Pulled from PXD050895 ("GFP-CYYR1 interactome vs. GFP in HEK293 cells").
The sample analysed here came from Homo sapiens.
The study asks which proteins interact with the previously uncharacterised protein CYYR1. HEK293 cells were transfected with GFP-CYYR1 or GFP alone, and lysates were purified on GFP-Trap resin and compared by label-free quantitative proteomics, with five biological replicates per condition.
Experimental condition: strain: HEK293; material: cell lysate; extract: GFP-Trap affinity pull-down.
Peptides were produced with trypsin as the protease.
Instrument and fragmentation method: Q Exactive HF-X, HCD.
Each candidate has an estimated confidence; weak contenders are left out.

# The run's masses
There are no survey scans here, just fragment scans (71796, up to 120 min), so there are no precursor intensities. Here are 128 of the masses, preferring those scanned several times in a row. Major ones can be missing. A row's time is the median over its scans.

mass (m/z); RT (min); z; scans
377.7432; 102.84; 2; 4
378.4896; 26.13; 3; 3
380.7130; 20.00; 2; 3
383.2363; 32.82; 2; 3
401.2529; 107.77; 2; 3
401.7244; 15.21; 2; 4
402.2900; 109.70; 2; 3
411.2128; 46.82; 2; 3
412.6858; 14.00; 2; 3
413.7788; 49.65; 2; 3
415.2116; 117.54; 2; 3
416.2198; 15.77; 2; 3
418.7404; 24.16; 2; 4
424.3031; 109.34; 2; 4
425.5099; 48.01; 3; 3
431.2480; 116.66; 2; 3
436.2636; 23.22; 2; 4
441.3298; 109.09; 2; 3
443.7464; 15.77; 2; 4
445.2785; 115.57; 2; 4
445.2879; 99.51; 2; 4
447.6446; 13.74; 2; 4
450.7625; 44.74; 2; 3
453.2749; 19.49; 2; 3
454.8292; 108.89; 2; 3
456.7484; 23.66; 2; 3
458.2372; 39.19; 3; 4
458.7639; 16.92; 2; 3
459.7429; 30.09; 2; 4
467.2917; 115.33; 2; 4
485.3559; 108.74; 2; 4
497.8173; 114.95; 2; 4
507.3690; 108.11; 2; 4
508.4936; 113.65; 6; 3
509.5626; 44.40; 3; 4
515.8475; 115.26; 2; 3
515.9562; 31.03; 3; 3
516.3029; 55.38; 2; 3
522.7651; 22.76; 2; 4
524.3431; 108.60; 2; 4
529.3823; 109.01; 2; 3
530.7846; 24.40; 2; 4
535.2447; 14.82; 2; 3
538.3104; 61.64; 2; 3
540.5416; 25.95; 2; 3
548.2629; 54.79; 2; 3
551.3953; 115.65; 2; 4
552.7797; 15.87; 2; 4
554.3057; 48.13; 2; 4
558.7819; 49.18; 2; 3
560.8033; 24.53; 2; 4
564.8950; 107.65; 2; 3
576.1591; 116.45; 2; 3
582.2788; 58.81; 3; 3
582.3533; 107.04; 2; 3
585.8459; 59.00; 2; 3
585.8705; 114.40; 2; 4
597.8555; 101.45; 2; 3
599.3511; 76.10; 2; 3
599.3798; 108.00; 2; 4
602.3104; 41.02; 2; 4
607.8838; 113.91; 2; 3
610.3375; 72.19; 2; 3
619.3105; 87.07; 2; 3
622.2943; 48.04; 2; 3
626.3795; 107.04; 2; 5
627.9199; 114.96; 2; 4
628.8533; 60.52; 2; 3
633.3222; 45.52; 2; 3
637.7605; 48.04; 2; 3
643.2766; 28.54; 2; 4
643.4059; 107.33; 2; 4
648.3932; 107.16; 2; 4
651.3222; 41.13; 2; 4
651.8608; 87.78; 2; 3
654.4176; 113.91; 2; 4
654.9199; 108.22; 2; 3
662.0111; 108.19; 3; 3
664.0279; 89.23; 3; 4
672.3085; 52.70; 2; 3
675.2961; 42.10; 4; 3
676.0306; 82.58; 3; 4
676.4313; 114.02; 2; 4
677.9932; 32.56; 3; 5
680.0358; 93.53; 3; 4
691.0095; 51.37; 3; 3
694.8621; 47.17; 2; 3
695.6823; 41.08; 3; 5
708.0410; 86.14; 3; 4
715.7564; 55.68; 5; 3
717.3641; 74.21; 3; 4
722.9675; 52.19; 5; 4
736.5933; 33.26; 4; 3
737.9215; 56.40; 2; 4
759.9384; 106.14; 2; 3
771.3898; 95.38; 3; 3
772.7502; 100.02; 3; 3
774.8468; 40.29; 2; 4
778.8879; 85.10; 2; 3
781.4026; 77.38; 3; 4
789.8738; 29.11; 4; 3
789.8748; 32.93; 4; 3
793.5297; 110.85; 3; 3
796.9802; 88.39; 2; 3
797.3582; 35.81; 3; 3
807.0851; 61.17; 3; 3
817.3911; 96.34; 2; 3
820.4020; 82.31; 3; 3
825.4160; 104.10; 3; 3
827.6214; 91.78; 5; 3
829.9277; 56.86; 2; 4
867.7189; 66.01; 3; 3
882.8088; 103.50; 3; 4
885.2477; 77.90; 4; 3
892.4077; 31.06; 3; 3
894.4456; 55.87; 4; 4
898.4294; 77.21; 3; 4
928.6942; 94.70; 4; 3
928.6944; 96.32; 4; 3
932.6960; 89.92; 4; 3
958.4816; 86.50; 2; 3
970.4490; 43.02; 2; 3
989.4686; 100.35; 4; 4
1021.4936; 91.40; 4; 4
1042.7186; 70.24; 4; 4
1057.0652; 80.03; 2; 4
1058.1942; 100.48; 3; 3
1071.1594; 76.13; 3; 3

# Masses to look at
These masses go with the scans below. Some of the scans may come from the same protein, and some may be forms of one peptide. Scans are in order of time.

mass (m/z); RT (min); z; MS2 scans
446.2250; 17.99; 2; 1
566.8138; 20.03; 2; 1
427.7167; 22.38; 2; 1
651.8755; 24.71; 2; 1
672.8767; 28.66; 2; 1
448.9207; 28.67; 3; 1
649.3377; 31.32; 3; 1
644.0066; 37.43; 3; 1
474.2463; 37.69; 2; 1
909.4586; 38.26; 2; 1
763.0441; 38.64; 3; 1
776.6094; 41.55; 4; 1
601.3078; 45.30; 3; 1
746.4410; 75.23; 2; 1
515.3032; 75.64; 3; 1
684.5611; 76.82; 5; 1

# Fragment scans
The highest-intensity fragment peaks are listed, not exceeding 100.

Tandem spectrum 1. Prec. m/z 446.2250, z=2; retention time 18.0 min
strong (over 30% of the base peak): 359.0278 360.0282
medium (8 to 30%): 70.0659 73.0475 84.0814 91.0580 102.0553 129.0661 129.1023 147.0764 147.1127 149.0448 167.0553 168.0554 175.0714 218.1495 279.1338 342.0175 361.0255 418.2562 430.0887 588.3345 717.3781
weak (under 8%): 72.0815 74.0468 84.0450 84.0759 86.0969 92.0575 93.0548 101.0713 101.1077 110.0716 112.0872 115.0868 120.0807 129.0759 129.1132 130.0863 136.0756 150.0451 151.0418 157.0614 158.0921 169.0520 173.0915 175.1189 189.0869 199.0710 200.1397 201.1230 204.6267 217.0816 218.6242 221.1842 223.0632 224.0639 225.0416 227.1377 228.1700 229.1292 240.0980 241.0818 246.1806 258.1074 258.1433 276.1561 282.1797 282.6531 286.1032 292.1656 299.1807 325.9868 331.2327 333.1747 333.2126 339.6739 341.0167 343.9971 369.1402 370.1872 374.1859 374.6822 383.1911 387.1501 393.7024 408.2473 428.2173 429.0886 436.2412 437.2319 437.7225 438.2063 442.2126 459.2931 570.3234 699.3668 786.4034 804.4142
Best candidate: SSEEQIAK, probability 99%
Source protein: Golgin subfamily A member 4 (GOLGA4, Q13439)
Fragment annotation:
| m/z | ion |
|---|---|
| 129.1023 | y1-H2O |
| 147.0764 | a2 |
| 147.1127 | y1 |
| 175.0714 | b2 |
| 102.0553 | imm E |
| 218.1495 | y2 |
| 84.0814 | imm K-NH3 |
| 717.3781 | y6 |
| 588.3345 | y5 |
| 101.0713 | imm Q |
| 86.0969 | imm L/I |
| 84.0450 | imm E-H2O |
| 130.0863 | y1-NH3 |
| 201.1230 | y2-NH3 |
| 157.0614 | b2-H2O |
| 331.2327 | y3 |
| 804.4142 | y7 |
| 286.1032 | b3-H2O |
| 699.3668 | y6-H2O |
| 459.2931 | y4 |
| 570.3234 | y5-H2O |
| 200.1397 | y2-H2O |
| 786.4034 | y7-H2O |
| 393.7024 | y7-H2O^2+ |
| 101.1077 | imm K |

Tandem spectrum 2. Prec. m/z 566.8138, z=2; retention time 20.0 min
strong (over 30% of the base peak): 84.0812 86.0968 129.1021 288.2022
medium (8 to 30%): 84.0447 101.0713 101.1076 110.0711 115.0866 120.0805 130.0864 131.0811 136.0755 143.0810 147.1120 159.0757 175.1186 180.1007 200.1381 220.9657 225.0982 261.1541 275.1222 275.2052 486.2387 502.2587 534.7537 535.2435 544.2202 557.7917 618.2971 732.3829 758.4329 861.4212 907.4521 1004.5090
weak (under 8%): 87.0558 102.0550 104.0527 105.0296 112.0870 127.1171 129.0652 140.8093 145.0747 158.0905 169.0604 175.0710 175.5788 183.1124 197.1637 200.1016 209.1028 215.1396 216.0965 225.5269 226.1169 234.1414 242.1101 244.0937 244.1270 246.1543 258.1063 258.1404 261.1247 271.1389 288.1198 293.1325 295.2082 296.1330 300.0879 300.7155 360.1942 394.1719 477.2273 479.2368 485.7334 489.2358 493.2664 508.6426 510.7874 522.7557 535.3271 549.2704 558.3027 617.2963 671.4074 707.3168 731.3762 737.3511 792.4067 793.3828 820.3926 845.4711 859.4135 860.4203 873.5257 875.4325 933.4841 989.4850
Best candidate: KAILTESENK, probability 99%
Source protein: Golgin subfamily A member 4 (GOLGA4, Q13439)
Fragment annotation:
| m/z | ion |
|---|---|
| 129.1021 | y1-H2O |
| 84.0812 | imm K-NH3 |
| 86.0968 | imm L/I |
| 147.1120 | y1 |
| 130.0864 | y1-NH3 |
| 200.1381 | b2 |
| 101.1076 | a1 |
| 261.1541 | y2 |
| 84.0447 | imm E-H2O |
| 707.3168 | y6 |
| 933.4841 | y8 |
| 820.3926 | y7 |
| 558.3027 | p-NH3^2+ |
| 477.2273 | y4 |
| 244.1270 | y2-NH3 |
| 87.0558 | imm N |
| 102.0550 | imm E |
| 183.1124 | b2-NH3 |
| 295.2082 | b3-H2O |

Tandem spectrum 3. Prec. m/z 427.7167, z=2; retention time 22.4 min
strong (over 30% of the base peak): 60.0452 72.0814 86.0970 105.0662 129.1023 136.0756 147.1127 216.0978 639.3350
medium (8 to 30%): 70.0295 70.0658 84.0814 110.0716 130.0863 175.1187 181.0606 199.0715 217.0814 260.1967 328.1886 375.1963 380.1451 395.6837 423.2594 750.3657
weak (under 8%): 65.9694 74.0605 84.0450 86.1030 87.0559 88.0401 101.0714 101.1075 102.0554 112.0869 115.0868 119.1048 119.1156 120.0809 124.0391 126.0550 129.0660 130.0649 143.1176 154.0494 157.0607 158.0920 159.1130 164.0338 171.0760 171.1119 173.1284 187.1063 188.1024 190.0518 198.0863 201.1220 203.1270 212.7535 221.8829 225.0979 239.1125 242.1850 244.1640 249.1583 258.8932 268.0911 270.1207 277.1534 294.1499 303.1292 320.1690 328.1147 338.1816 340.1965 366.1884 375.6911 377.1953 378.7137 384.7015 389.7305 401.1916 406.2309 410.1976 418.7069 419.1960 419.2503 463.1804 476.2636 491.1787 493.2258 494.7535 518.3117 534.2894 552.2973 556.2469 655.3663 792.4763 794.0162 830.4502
Best candidate: SQSEYLK, probability 99%
Source protein: Golgin subfamily A member 4 (GOLGA4, Q13439)
Fragment annotation:
| m/z | ion |
|---|---|
| 60.0452 | a1 |
| 147.1127 | y1 |
| 639.3350 | y5 |
| 216.0978 | b2 |
| 129.1023 | y1-H2O |
| 86.0970 | imm L/I |
| 136.0756 | imm Y |
| 380.1451 | internal SEY |
| 260.1967 | y2 |
| 130.0863 | y1-NH3 |
| 84.0814 | imm K-NH3 |
| 750.3657 | y6-NH3 |
| 199.0715 | b2-NH3 |
| 217.0814 | internal SE |
| 423.2594 | y3 |
| 375.1963 | y6-H2O^2+ |
| 102.0554 | imm E |
| 84.0450 | imm E-H2O |
| 249.1583 | internal YL-CO |
| 552.2973 | y4 |
| 198.0863 | b2-H2O |
| 188.1024 | a2 |
| 101.0714 | imm Q |
| 242.1850 | y2-H2O |
| 534.2894 | y4-H2O |
| 493.2258 | internal SEYL |
| 418.7069 | p-H2O^2+ |
| 101.1075 | imm K |
| 277.1534 | internal YL |
| 303.1292 | b3 |
| 406.2309 | y3-NH3 |
| 320.1690 | y5^2+ |

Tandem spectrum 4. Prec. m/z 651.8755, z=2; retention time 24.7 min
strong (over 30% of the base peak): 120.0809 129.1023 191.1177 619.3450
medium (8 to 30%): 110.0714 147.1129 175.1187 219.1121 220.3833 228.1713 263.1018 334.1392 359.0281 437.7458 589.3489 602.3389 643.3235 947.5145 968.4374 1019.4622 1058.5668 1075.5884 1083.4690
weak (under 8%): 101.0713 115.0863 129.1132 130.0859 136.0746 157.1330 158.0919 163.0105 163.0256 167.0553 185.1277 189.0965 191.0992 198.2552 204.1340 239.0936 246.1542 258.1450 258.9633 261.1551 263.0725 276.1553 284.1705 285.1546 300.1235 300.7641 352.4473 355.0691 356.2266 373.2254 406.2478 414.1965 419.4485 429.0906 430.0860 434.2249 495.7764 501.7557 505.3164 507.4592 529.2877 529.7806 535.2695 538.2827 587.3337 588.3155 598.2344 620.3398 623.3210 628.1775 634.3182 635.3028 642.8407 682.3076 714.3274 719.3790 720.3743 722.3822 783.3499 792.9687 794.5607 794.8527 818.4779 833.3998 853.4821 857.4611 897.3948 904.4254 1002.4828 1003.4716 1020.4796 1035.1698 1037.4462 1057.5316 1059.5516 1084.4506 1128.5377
Best candidate: VKQEVVDVMKK, probability 99%
Source protein: Golgin subfamily A member 4 (GOLGA4, Q13439)
Fragment annotation:
| m/z | ion |
|---|---|
| 129.1023 | y1-H2O |
| 1075.5884 | y9 |
| 147.1129 | y1 |
| 228.1713 | b2 |
| 602.3389 | y10^2+ |
| 1058.5668 | y9-NH3 |
| 947.5145 | y8 |
| 620.3398 | y5 |
| 130.0859 | y1-NH3 |
| 529.7806 | y9-NH3^2+ |
| 356.2266 | b3 |
| 505.3164 | y4 |
| 818.4779 | y7 |
| 406.2478 | y3 |
| 529.2877 | y9-H2O^2+ |
| 101.0713 | imm Q |

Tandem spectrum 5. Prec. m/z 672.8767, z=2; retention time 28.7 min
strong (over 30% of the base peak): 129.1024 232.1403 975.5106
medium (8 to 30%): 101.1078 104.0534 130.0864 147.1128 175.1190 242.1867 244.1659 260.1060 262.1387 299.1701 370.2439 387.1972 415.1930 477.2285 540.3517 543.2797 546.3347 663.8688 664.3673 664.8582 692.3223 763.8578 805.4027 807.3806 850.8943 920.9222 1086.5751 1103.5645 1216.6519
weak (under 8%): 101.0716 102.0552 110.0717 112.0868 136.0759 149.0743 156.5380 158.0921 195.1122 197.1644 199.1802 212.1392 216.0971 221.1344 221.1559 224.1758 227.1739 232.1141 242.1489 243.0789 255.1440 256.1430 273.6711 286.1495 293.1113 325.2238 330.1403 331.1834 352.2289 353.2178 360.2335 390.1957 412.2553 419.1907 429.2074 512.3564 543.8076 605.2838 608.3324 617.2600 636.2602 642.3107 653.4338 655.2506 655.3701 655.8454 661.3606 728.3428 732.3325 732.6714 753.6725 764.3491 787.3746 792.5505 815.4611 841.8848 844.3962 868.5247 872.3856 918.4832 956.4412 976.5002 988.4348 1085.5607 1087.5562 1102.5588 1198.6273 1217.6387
Best candidate: KLQGILSQSQDK, probability 99%
Source protein: Golgin subfamily A member 4 (GOLGA4, Q13439)
Fragment annotation:
| m/z | ion |
|---|---|
| 129.1024 | y1-H2O |
| 975.5106 | y9 |
| 805.4027 | y7 |
| 1103.5645 | y10 |
| 692.3223 | y6 |
| 147.1128 | y1 |
| 1216.6519 | y11 |
| 664.3673 | p-NH3^2+ |
| 262.1387 | y2 |
| 477.2285 | y4 |
| 540.3517 | b5 |
| 242.1867 | b2 |
| 370.2439 | b3 |
| 101.1078 | a1 |
| 299.1701 | internal LQG |
| 663.8688 | p-H2O^2+ |
| 543.2797 | y10-H2O^2+ |
| 130.0864 | y1-NH3 |
| 101.0716 | imm Q |
| 1198.6273 | b11 |
| 653.4338 | b6 |
| 224.1758 | b2-H2O |
| 352.2289 | b3-H2O |
| 918.4832 | y8 |
| 353.2178 | b3-NH3 |
| 605.2838 | y5 |
| 1085.5607 | y10-H2O |
| 390.1957 | y3 |
| 512.3564 | a5 |
| 412.2553 | internal LQGI |
| 868.5247 | b8 |

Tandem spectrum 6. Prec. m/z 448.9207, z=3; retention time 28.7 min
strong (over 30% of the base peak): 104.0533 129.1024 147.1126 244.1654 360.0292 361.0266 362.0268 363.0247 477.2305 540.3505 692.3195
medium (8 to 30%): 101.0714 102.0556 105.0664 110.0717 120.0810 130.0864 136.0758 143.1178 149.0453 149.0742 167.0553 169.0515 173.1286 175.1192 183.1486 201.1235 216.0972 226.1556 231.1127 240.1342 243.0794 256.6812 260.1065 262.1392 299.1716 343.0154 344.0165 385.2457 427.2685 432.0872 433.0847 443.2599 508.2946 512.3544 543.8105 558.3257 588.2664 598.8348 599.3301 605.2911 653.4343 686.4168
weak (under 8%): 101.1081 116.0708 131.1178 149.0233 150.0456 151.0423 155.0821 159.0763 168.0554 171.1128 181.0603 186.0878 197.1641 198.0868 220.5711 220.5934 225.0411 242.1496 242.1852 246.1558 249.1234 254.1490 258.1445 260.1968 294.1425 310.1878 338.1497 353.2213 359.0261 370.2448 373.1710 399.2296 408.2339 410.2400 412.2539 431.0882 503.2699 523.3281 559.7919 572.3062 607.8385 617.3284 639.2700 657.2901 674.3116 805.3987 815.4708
Same neutral mass as scan 5, at another charge and at about the same time. Shared peaks include that scan's b5, b6, y1, y2, y4, y5, y6 and y7.
Best candidate: KLQGILSQSQDK, probability 99%
Source protein: Golgin subfamily A member 4 (GOLGA4, Q13439)
Fragment annotation:
| m/z | ion |
|---|---|
| 129.1024 | y1-H2O |
| 540.3505 | b5 |
| 147.1126 | y1 |
| 692.3195 | y6 |
| 477.2305 | y4 |
| 130.0864 | y1-NH3 |
| 101.0714 | imm Q |
| 299.1716 | internal LQG |
| 588.2664 | y5-NH3 |
| 427.2685 | b4 |
| 262.1392 | y2 |
| 605.2911 | y5 |
| 653.4343 | b6 |
| 512.3544 | a5 |
| 805.3987 | y7 |
| 338.1497 | y6-NH3^2+ |
| 370.2448 | b3 |
| 294.1425 | y5-H2O^2+ |
| 412.2539 | internal LQGI |
| 523.3281 | b5-NH3 |
| 101.1081 | a1 |
| 373.1710 | y3-NH3 |
| 242.1852 | b2 |
| 674.3116 | y6-H2O |
| 410.2400 | b4-NH3 |
| 353.2213 | b3-NH3 |

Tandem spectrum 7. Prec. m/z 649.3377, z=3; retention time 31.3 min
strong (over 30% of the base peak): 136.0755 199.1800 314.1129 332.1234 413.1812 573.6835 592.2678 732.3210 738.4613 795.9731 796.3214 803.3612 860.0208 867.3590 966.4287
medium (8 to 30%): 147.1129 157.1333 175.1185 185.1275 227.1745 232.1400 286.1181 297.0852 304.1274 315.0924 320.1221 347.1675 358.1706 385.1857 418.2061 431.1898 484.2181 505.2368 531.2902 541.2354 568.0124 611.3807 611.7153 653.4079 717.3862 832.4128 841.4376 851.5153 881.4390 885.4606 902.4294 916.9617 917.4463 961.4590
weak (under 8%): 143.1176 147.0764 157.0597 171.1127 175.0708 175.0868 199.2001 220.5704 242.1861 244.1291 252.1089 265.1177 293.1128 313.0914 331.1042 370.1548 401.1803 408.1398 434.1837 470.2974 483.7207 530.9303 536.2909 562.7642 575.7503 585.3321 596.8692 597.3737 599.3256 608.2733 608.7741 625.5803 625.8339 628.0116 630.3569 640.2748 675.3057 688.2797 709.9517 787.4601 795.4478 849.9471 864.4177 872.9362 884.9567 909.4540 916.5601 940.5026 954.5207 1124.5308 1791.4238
Best candidate: IAELREELQM[+15.9949]DQQAKK, probability 90%
Source protein: Golgin subfamily A member 4 (GOLGA4, Q13439)
Fragment annotation:
| m/z | ion |
|---|---|
| 717.3862 | y6 |
| 185.1275 | b2 |
| 147.1129 | y1 |
| 916.9617 | y15^2+ |
| 157.1333 | a2 |
| 881.4390 | y14^2+ |
| 841.4376 | b7 |
| 885.4606 | y15-CH4SO^2+ isotope |
| 585.3321 | y5-NH3 |
| 884.9567 | y15-CH4SO^2+ |
| 954.5207 | b8 |
| 864.4177 | y7 |

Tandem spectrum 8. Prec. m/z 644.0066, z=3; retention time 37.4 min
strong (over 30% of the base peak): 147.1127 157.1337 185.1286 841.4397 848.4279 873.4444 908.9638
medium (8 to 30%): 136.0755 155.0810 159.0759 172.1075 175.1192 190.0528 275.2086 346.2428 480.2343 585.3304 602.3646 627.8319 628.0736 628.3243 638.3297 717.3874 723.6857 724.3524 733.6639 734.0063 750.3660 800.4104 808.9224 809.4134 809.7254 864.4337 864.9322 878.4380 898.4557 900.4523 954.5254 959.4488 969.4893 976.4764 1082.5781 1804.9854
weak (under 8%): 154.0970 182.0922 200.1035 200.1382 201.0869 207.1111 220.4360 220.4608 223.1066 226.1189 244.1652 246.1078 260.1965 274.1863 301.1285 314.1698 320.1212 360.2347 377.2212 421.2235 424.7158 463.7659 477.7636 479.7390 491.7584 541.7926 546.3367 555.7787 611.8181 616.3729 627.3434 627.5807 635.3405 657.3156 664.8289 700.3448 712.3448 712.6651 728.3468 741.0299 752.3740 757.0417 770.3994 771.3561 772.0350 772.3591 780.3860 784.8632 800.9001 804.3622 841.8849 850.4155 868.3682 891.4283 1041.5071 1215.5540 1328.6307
Relative to scan 7, the neutral mass is about 15.99 Da lighter. Recurring here: scan 7's b2, b7, b8, y1 and y6. Moved by the same mass, divided by the ion's charge: scan 7's y7 to 848.4279, y14^2+ to 873.4444, y15^2+ to 908.9638.
Best candidate: IAELREELQMDQQAKK, probability 99%
Source protein: Golgin subfamily A member 4 (GOLGA4, Q13439)
Fragment annotation:
| m/z | ion |
|---|---|
| 908.9638 | y15^2+ |
| 873.4444 | y14^2+ |
| 157.1337 | a2 |
| 185.1286 | b2 |
| 147.1127 | y1 |
| 848.4279 | y7 |
| 841.4397 | b7 |
| 954.5254 | b8 |
| 717.3874 | y6 |
| 900.4523 | y15-NH3^2+ |
| 808.9224 | y13^2+ |
| 864.9322 | y14-NH3^2+ |
| 1082.5781 | b9 |
| 602.3646 | y5 |
| 275.2086 | y2 |
| 864.4337 | y14-H2O^2+ |
| 638.3297 | p-NH3^3+ |
| 976.4764 | y8 |
| 172.1075 | internal QA-CO |
| 800.4104 | y13-NH3^2+ |
| 346.2428 | y3 |
| 959.4488 | y8-NH3 |
| 585.3304 | y5-NH3 |
| 480.2343 | y8-NH3^2+ |
| 200.1382 | internal AK |
| 421.2235 | b7^2+ |
| 314.1698 | b3 |
| 477.7636 | b8^2+ |
| 541.7926 | b9^2+ |
| 200.1035 | internal QA |
| 752.3740 | y12^2+ |
| 424.7158 | y7^2+ |
| 1328.6307 | b11 |
| 479.7390 | y8-H2O^2+ |
| 201.0869 | internal AE |
| 664.8289 | b11^2+ |

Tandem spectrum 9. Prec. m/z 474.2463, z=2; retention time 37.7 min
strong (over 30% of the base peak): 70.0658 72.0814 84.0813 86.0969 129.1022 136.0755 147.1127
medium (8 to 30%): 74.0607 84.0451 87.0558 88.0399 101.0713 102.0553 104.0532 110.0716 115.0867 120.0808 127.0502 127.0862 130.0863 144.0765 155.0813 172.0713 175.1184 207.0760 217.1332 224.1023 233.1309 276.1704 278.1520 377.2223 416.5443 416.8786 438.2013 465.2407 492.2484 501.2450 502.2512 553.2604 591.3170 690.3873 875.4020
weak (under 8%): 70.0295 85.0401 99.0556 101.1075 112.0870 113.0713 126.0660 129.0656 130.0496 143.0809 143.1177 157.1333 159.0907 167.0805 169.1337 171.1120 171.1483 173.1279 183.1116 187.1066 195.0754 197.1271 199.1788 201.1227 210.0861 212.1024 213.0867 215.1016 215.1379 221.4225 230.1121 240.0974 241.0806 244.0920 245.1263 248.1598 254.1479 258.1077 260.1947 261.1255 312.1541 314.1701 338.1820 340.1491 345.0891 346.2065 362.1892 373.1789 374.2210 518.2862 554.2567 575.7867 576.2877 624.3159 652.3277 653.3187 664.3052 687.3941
Best candidate: QEVVDVMK, probability 99%
Source protein: Golgin subfamily A member 4 (GOLGA4, Q13439)
Fragment annotation:
| m/z | ion |
|---|---|
| 129.1022 | y1-H2O |
| 72.0814 | imm V |
| 147.1127 | y1 |
| 84.0813 | imm K-NH3 |
| 88.0399 | imm D |
| 84.0451 | imm E-H2O |
| 465.2407 | p-H2O^2+ |
| 492.2484 | y4 |
| 130.0863 | y1-NH3 |
| 102.0553 | imm E |
| 591.3170 | y5 |
| 278.1520 | y2 |
| 104.0532 | imm M |
| 101.0713 | a1 |
| 553.2604 | b5-H2O |
| 377.2223 | y3 |
| 690.3873 | y6 |
| 652.3277 | b6-H2O |
| 314.1701 | internal VVD |
| 240.0974 | b2-H2O |
| 241.0806 | b2-NH3 |
| 340.1491 | b3-NH3 |
| 653.3187 | b6-NH3 |
| 230.1121 | a2 |
| 258.1077 | b2 |
| 101.1075 | imm K |
| 261.1255 | y2-NH3 |

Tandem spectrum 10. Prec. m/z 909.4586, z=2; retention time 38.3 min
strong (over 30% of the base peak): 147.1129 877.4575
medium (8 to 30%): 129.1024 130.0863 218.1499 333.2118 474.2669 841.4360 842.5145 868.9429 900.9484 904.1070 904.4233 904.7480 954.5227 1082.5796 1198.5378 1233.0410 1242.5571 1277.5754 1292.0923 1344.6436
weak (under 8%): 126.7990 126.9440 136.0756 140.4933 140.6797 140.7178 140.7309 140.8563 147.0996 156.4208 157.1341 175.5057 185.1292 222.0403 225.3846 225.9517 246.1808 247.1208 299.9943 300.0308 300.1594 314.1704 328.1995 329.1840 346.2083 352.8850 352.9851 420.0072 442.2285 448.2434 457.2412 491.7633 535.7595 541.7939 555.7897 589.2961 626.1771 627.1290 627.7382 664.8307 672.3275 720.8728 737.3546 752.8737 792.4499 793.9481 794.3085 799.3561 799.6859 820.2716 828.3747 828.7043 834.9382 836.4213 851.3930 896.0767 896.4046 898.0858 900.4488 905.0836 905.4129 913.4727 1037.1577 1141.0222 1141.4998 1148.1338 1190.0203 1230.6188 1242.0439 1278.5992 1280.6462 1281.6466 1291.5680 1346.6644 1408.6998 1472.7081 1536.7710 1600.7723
Against scan 7, this peptide measures about 128.09 Da lighter. The peaks in common include that scan's b2, b7, b8 and y1. Shifted by that mass: that scan's y6 to 589.2961 (y5 here).
Best candidate: IAELREELQM[+15.9949]DQQAK, probability 99%
Source protein: Golgin subfamily A member 4 (GOLGA4, Q13439)
Fragment annotation:
| m/z | ion |
|---|---|
| 877.4575 | p-CH4SO^2+ |
| 147.1129 | y1 |
| 129.1024 | y1-H2O |
| 130.0863 | y1-NH3 |
| 218.1499 | y2 |
| 474.2669 | y4 |
| 954.5227 | b8 |
| 1344.6436 | b11 |
| 1082.5796 | b9 |
| 841.4360 | b7 |
| 900.9484 | p-NH3^2+ |
| 752.8737 | y12^2+ |
| 720.8728 | y12-CH4SO^2+ |
| 1281.6466 | b11-CH4SO isotope |
| 1280.6462 | b11-CH4SO |
| 457.2412 | y4-NH3 |
| 900.4488 | p-H2O^2+ |
| 185.1292 | b2 |
| 329.1840 | y3-NH3 |
| 346.2083 | y3 |
| 1408.6998 | b12-CH4SO |
| 1472.7081 | b12 |
| 314.1704 | b3 |
| 1600.7723 | b13 |
| 672.3275 | y6-CH4SO |
| 1536.7710 | b13-CH4SO |
| 328.1995 | y3-H2O |
| 589.2961 | y5 |
| 157.1341 | a2 |
| 541.7939 | b9^2+ |
| 913.4727 | y8-CH4SO |

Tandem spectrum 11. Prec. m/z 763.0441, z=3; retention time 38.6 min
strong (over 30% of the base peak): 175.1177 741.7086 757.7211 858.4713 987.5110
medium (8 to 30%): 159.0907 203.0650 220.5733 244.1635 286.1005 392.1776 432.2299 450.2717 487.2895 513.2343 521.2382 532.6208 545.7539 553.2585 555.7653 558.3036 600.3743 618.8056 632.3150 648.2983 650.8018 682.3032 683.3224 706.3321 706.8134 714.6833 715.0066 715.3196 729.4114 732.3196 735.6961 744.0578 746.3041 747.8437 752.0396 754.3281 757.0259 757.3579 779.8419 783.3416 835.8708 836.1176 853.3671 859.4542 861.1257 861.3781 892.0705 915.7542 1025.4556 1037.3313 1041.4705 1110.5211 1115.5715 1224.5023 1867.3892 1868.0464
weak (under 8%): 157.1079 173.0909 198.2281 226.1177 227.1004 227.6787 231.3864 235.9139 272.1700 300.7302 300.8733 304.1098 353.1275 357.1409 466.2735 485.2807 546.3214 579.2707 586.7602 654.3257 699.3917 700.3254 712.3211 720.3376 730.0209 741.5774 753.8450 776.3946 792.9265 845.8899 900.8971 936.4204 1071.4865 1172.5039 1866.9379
Best candidate: RQMHETLEM[+15.9949]KEEEIAQLR, probability 99%
Source protein: Golgin subfamily A member 4 (GOLGA4, Q13439)
Fragment annotation:
| m/z | ion |
|---|---|
| 987.5110 | y8 |
| 858.4713 | y7 |
| 175.1177 | y1 |
| 757.3579 | p-NH3^3+ |
| 729.4114 | y6 |
| 1025.4556 | b8 |
| 513.2343 | b8^2+ |
| 715.3196 | b11^2+ |
| 1115.5715 | y9 |
| 392.1776 | b6^2+ |
| 487.2895 | y4 |
| 600.3743 | y5 |
| 650.8018 | b10^2+ |
| 682.3032 | b5 |
| 779.8419 | b12^2+ |
| 558.3036 | y9^2+ |
| 835.8708 | b13-NH3^2+ |
| 757.0259 | p-H2O^3+ |
| 553.2585 | b4 |
| 706.3321 | b11-H2O^2+ |
| 706.8134 | b11-NH3^2+ |
| 783.3416 | b6 |
| 1172.5039 | b9 |
| 900.8971 | b14^2+ |
| 936.4204 | b15^2+ |
| 157.1079 | y1-H2O |
| 586.7602 | b9^2+ |

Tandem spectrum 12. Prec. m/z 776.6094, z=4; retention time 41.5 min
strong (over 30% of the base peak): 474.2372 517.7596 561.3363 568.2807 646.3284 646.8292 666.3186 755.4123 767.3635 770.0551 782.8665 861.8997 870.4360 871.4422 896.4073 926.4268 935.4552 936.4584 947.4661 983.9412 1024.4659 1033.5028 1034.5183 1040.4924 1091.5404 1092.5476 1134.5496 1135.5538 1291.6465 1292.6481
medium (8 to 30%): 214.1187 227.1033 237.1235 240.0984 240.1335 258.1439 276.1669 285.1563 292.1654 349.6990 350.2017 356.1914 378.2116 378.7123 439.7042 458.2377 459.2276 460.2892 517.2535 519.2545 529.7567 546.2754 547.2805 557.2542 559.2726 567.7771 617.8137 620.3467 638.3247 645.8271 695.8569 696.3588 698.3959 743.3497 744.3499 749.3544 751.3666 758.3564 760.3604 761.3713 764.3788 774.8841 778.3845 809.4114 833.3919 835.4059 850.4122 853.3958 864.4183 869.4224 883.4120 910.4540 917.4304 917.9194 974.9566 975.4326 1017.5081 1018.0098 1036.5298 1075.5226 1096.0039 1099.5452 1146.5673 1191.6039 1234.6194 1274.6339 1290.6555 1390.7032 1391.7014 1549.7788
Best candidate: SRTSSFTEQLDEGTPNRESGDTQSFAQK, probability 90%
Source protein: Golgin subfamily A member 4 (GOLGA4, Q13439)
Fragment annotation:
| m/z | ion |
|---|---|
| 983.9412 | y18^2+ |
| 1024.4659 | b9 |
| 767.3635 | b7 |
| 782.8665 | y14^2+ |
| 861.8997 | y16^2+ |
| 896.4073 | b8 |
| 666.3186 | b6 |
| 926.4268 | y17^2+ |
| 1040.4924 | y19^2+ |
| 749.3544 | b7-H2O |
| 975.4326 | y18-NH3^2+ |
| 258.1439 | y2-NH3 |
| 519.2545 | b5 |
| 853.3958 | y16-NH3^2+ |
| 638.3247 | a6 |
| 439.7042 | b8-H2O^2+ |
| 917.4304 | y17-H2O^2+ |
| 809.4114 | y7 |
| 833.3919 | y15^2+ |
| 917.9194 | y17-NH3^2+ |
| 1096.0039 | y20-NH3^2+ |

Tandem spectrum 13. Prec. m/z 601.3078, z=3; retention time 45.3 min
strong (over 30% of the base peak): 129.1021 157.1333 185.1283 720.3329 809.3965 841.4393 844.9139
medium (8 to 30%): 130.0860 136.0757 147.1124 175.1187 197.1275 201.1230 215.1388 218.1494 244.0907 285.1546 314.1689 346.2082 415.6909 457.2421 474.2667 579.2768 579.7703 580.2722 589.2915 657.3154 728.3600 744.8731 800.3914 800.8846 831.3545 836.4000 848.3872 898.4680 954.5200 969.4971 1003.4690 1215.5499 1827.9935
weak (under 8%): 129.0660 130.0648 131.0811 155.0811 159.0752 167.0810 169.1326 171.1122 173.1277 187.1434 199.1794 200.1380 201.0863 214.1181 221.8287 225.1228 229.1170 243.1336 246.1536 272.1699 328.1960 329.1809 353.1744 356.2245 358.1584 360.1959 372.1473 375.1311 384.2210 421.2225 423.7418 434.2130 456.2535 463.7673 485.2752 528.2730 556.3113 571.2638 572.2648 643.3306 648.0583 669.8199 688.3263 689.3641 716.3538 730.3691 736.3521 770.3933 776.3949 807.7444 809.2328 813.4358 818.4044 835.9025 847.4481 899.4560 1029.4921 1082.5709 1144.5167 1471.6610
Against scan 10, this peptide measures about 16.00 Da lighter. The peaks in common include scan 10's b7, b8, b9, y1, y2, y3, y4 and y5. Shifted by that mass, divided by the ion's charge: scan 10's y12^2+ to 744.8731.
Best candidate: IAELREELQMDQQAK, probability 99%
Source protein: Golgin subfamily A member 4 (GOLGA4, Q13439)
Fragment annotation:
| m/z | ion |
|---|---|
| 844.9139 | y14^2+ |
| 809.3965 | y13^2+ |
| 157.1333 | a2 |
| 185.1283 | b2 |
| 720.3329 | y6 |
| 129.1021 | y1-H2O |
| 841.4393 | b7 |
| 744.8731 | y12^2+ |
| 589.2915 | y5 |
| 147.1124 | y1 |
| 836.4000 | y14-NH3^2+ |
| 800.8846 | y13-NH3^2+ |
| 218.1494 | y2 |
| 954.5200 | b8 |
| 201.1230 | y2-NH3 |
| 474.2667 | y4 |
| 130.0860 | y1-NH3 |
| 800.3914 | y13-H2O^2+ |
| 215.1388 | internal EL-CO |
| 457.2421 | y4-NH3 |
| 831.3545 | y7-NH3 |
| 848.3872 | y7 |
| 346.2082 | y3 |
| 244.0907 | internal DQ |
| 415.6909 | y7-H2O^2+ |
| 314.1689 | b3 |
| 329.1809 | y3-NH3 |
| 1082.5709 | b9 |
| 328.1960 | y3-H2O |
| 736.3521 | y12-NH3^2+ |
| 688.3263 | y11^2+ |
| 456.2535 | y4-H2O |
| 421.2225 | b7^2+ |
| 372.1473 | internal DQQ |
| 200.1380 | y2-H2O |
| 835.9025 | y14-H2O^2+ |
| 201.0863 | internal AE |
| 528.2730 | internal ELRE |
| 375.1311 | internal QMD |
| 572.2648 | y5-NH3 |
| 225.1228 | internal EL-H2O |
| 243.1336 | internal EL |

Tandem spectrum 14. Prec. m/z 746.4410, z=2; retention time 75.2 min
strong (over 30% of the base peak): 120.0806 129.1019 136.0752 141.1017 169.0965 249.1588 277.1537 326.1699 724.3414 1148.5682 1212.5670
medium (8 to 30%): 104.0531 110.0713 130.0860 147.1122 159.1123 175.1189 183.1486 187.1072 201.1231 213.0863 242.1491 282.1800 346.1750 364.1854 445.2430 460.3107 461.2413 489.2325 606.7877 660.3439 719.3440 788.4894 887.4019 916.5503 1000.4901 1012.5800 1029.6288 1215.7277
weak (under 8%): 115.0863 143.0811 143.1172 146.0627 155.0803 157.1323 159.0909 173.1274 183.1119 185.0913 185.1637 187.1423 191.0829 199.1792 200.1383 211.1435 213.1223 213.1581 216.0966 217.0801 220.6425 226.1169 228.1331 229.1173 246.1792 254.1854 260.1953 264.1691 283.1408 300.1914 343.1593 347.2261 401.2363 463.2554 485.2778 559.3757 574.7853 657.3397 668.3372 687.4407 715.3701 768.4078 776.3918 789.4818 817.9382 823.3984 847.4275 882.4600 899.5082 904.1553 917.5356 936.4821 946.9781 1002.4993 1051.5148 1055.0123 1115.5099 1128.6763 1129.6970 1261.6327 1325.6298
Best candidate: YISVLQTQVSLLK, probability 99%
Source protein: Golgin subfamily A member 4 (GOLGA4, Q13439)
Fragment annotation:
| m/z | ion |
|---|---|
| 249.1588 | a2 |
| 136.0752 | imm Y |
| 129.1019 | y1-H2O |
| 277.1537 | b2 |
| 1215.7277 | y11 |
| 346.1750 | b3-H2O |
| 147.1122 | y1 |
| 1029.6288 | y9 |
| 282.1800 | internal ISV-H2O |
| 916.5503 | y8 |
| 364.1854 | b3 |
| 788.4894 | y7 |
| 460.3107 | y4 |
| 445.2430 | b4-H2O |
| 130.0860 | y1-NH3 |
| 300.1914 | internal ISV |
| 260.1953 | y2 |
| 899.5082 | y8-NH3 |
| 559.3757 | y5 |
| 1128.6763 | y10 |
| 687.4407 | y6 |
| 463.2554 | b4 |

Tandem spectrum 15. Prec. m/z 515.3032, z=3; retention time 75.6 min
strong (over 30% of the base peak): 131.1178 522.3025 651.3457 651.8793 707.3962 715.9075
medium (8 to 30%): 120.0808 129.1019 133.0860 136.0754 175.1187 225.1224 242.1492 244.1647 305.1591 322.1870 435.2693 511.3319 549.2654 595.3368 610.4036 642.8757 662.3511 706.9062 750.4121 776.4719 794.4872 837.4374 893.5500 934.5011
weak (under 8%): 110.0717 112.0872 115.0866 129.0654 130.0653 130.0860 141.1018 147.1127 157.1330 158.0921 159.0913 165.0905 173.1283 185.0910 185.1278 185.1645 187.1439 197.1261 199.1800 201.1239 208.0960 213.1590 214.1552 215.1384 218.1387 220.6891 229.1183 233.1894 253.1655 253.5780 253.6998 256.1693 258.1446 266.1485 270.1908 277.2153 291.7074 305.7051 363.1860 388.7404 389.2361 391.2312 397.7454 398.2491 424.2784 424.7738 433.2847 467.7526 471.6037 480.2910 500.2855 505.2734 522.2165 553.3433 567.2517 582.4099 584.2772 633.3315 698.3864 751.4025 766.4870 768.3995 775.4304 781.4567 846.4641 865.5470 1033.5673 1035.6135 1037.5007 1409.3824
Best candidate: LQLRVPSVESLFR, probability 99%
Source protein: Golgin subfamily A member 4 (GOLGA4, Q13439)
Fragment annotation:
| m/z | ion |
|---|---|
| 651.8793 | y11^2+ |
| 715.9075 | y12^2+ |
| 651.3457 | y5 |
| 522.3025 | y4 |
| 707.3962 | y12-NH3^2+ |
| 120.0808 | imm F |
| 175.1187 | y1 |
| 242.1492 | b2 |
| 794.4872 | b7 |
| 776.4719 | b7-H2O |
| 322.1870 | y2 |
| 225.1224 | b2-NH3 |
| 750.4121 | y6 |
| 511.3319 | b4 |
| 595.3368 | y10^2+ |
| 642.8757 | y11-H2O^2+ |
| 706.9062 | y12-H2O^2+ |
| 837.4374 | y7 |
| 610.4036 | b5 |
| 934.5011 | y8 |
| 893.5500 | b8 |
| 435.2693 | y3 |
| 305.1591 | y2-NH3 |
| 201.1239 | internal SL |
| 633.3315 | y5-H2O |
| 173.1283 | internal SL-CO |
| 256.1693 | b4^2+ |
| 582.4099 | a5 |
| 158.0921 | y1-NH3 |
| 766.4870 | a7 |
| 270.1908 | internal LR |
| 467.7526 | y8^2+ |
| 398.2491 | internal QLR |
| 388.7404 | b7-H2O^2+ |
| 1033.5673 | y9 |
| 397.7454 | b7^2+ |
| 229.1183 | internal VE |
| 185.0910 | internal PS |
| 218.1387 | y3^2+ |
| 214.1552 | a2 |
| 197.1261 | internal VP |
| 305.7051 | b5^2+ |
| 505.2734 | y4-NH3 |
| 389.2361 | b7-NH3^2+ |
| 112.0872 | imm R-NH3 |
Probably co-isolated: AGQGNVGLALLWSEK, charge 3, m/z 514.95; its peaks: b2 129.0654, y1 147.1127, y3 363.1860, y4 549.2654, b7 584.2772, y5 662.3511, b9 768.3995, y6 775.4304

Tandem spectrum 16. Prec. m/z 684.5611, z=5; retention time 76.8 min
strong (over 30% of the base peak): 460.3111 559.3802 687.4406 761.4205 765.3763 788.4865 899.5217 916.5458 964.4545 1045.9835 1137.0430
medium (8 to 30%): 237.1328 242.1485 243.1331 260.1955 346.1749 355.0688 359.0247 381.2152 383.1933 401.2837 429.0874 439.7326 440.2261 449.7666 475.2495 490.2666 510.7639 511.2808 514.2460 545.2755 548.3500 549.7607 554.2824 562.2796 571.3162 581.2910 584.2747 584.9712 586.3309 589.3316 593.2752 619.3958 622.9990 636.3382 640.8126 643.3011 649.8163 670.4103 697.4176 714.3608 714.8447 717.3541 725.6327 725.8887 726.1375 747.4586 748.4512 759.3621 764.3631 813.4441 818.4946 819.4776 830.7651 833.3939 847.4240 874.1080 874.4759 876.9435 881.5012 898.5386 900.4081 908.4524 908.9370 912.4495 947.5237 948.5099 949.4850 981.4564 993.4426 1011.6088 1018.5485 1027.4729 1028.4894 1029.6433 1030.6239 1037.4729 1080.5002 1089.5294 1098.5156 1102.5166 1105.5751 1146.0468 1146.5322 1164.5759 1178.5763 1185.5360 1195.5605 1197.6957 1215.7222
Against scan 14, this peptide measures about 1926.90 Da heavier. The peaks in common include that scan's y2, y4, y5, y6, y7, y8, y9 and y11.
Best candidate: KHLQEEFDASLEEKDQYISVLQTQVSLLK, probability 99%
Source protein: Golgin subfamily A member 4 (GOLGA4, Q13439)
Fragment annotation:
| m/z | ion |
|---|---|
| 788.4865 | y7 |
| 964.4545 | b16^2+ |
| 916.5458 | y8 |
| 1045.9835 | b17^2+ |
| 460.3111 | y4 |
| 899.5217 | y8-NH3 |
| 1137.0430 | b19-H2O^2+ |
| 765.3763 | b6 |
| 559.3802 | y5 |
| 687.4406 | y6 |
| 514.2460 | b8^2+ |
| 898.5386 | y8-H2O |
| 260.1955 | y2 |
| 593.2752 | b10^2+ |
| 1029.6433 | y9 |
| 242.1485 | internal LQ |
| 584.2747 | b10-H2O^2+ |
| 549.7607 | b9^2+ |
| 1146.0468 | b19^2+ |
| 649.8163 | b11^2+ |
| 1027.4729 | b8 |
| 383.1933 | b6^2+ |
| 1185.5360 | b10 |
| 449.7666 | y8-H2O^2+ |
| 243.1331 | internal LE |
| 1011.6088 | y9-H2O |
| 640.8126 | b11-H2O^2+ |
| 764.3631 | b19^3+ |
| 912.4495 | b7 |
| 900.4081 | b15^2+ |
| 636.3382 | b5 |
| 1102.5166 | b18^2+ |
| 490.2666 | b4-NH3 |
| 643.3011 | b16^3+ |
| 1197.6957 | y11-H2O |
| 670.4103 | y6-NH3 |
| 1195.5605 | b20^2+ |
| 1037.4729 | b17-NH3^2+ |
| 1080.5002 | b9-H2O |
| 1215.7222 | y11 |
| 1098.5156 | b9 |
| 562.2796 | b14^3+ |

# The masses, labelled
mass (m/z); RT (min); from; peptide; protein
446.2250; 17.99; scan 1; SSEEQIAK; GOLGA4
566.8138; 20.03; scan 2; KAILTESENK; GOLGA4
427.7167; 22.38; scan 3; SQSEYLK; GOLGA4
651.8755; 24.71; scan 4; VKQEVVDVMKK; GOLGA4
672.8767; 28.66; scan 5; KLQGILSQSQDK; GOLGA4
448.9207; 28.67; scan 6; KLQGILSQSQDK; GOLGA4
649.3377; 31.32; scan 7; IAELREELQM[+15.9949]DQQAKK; GOLGA4
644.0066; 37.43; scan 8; IAELREELQMDQQAKK; GOLGA4
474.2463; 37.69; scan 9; QEVVDVMK; GOLGA4
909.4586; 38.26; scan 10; IAELREELQM[+15.9949]DQQAK; GOLGA4
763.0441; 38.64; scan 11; RQMHETLEM[+15.9949]KEEEIAQLR; GOLGA4
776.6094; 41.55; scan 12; SRTSSFTEQLDEGTPNRESGDTQSFAQK; GOLGA4
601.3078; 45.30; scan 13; IAELREELQMDQQAK; GOLGA4
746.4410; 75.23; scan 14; YISVLQTQVSLLK; GOLGA4
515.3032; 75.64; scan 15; LQLRVPSVESLFR; GOLGA4
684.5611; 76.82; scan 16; KHLQEEFDASLEEKDQYISVLQTQVSLLK; GOLGA4

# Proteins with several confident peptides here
- Scans 1, 2, 3, 4, 5, 6, 7, 8, 9, 10, 11, 12, 13, 14, 15 and 16: 13 peptides of Golgin subfamily A member 4 (GOLGA4, Q13439). These scans cover residues 37-77, 173-184, 189-232, 371-388, 462-480, 518-524 and 545-554 of its 2230 residues.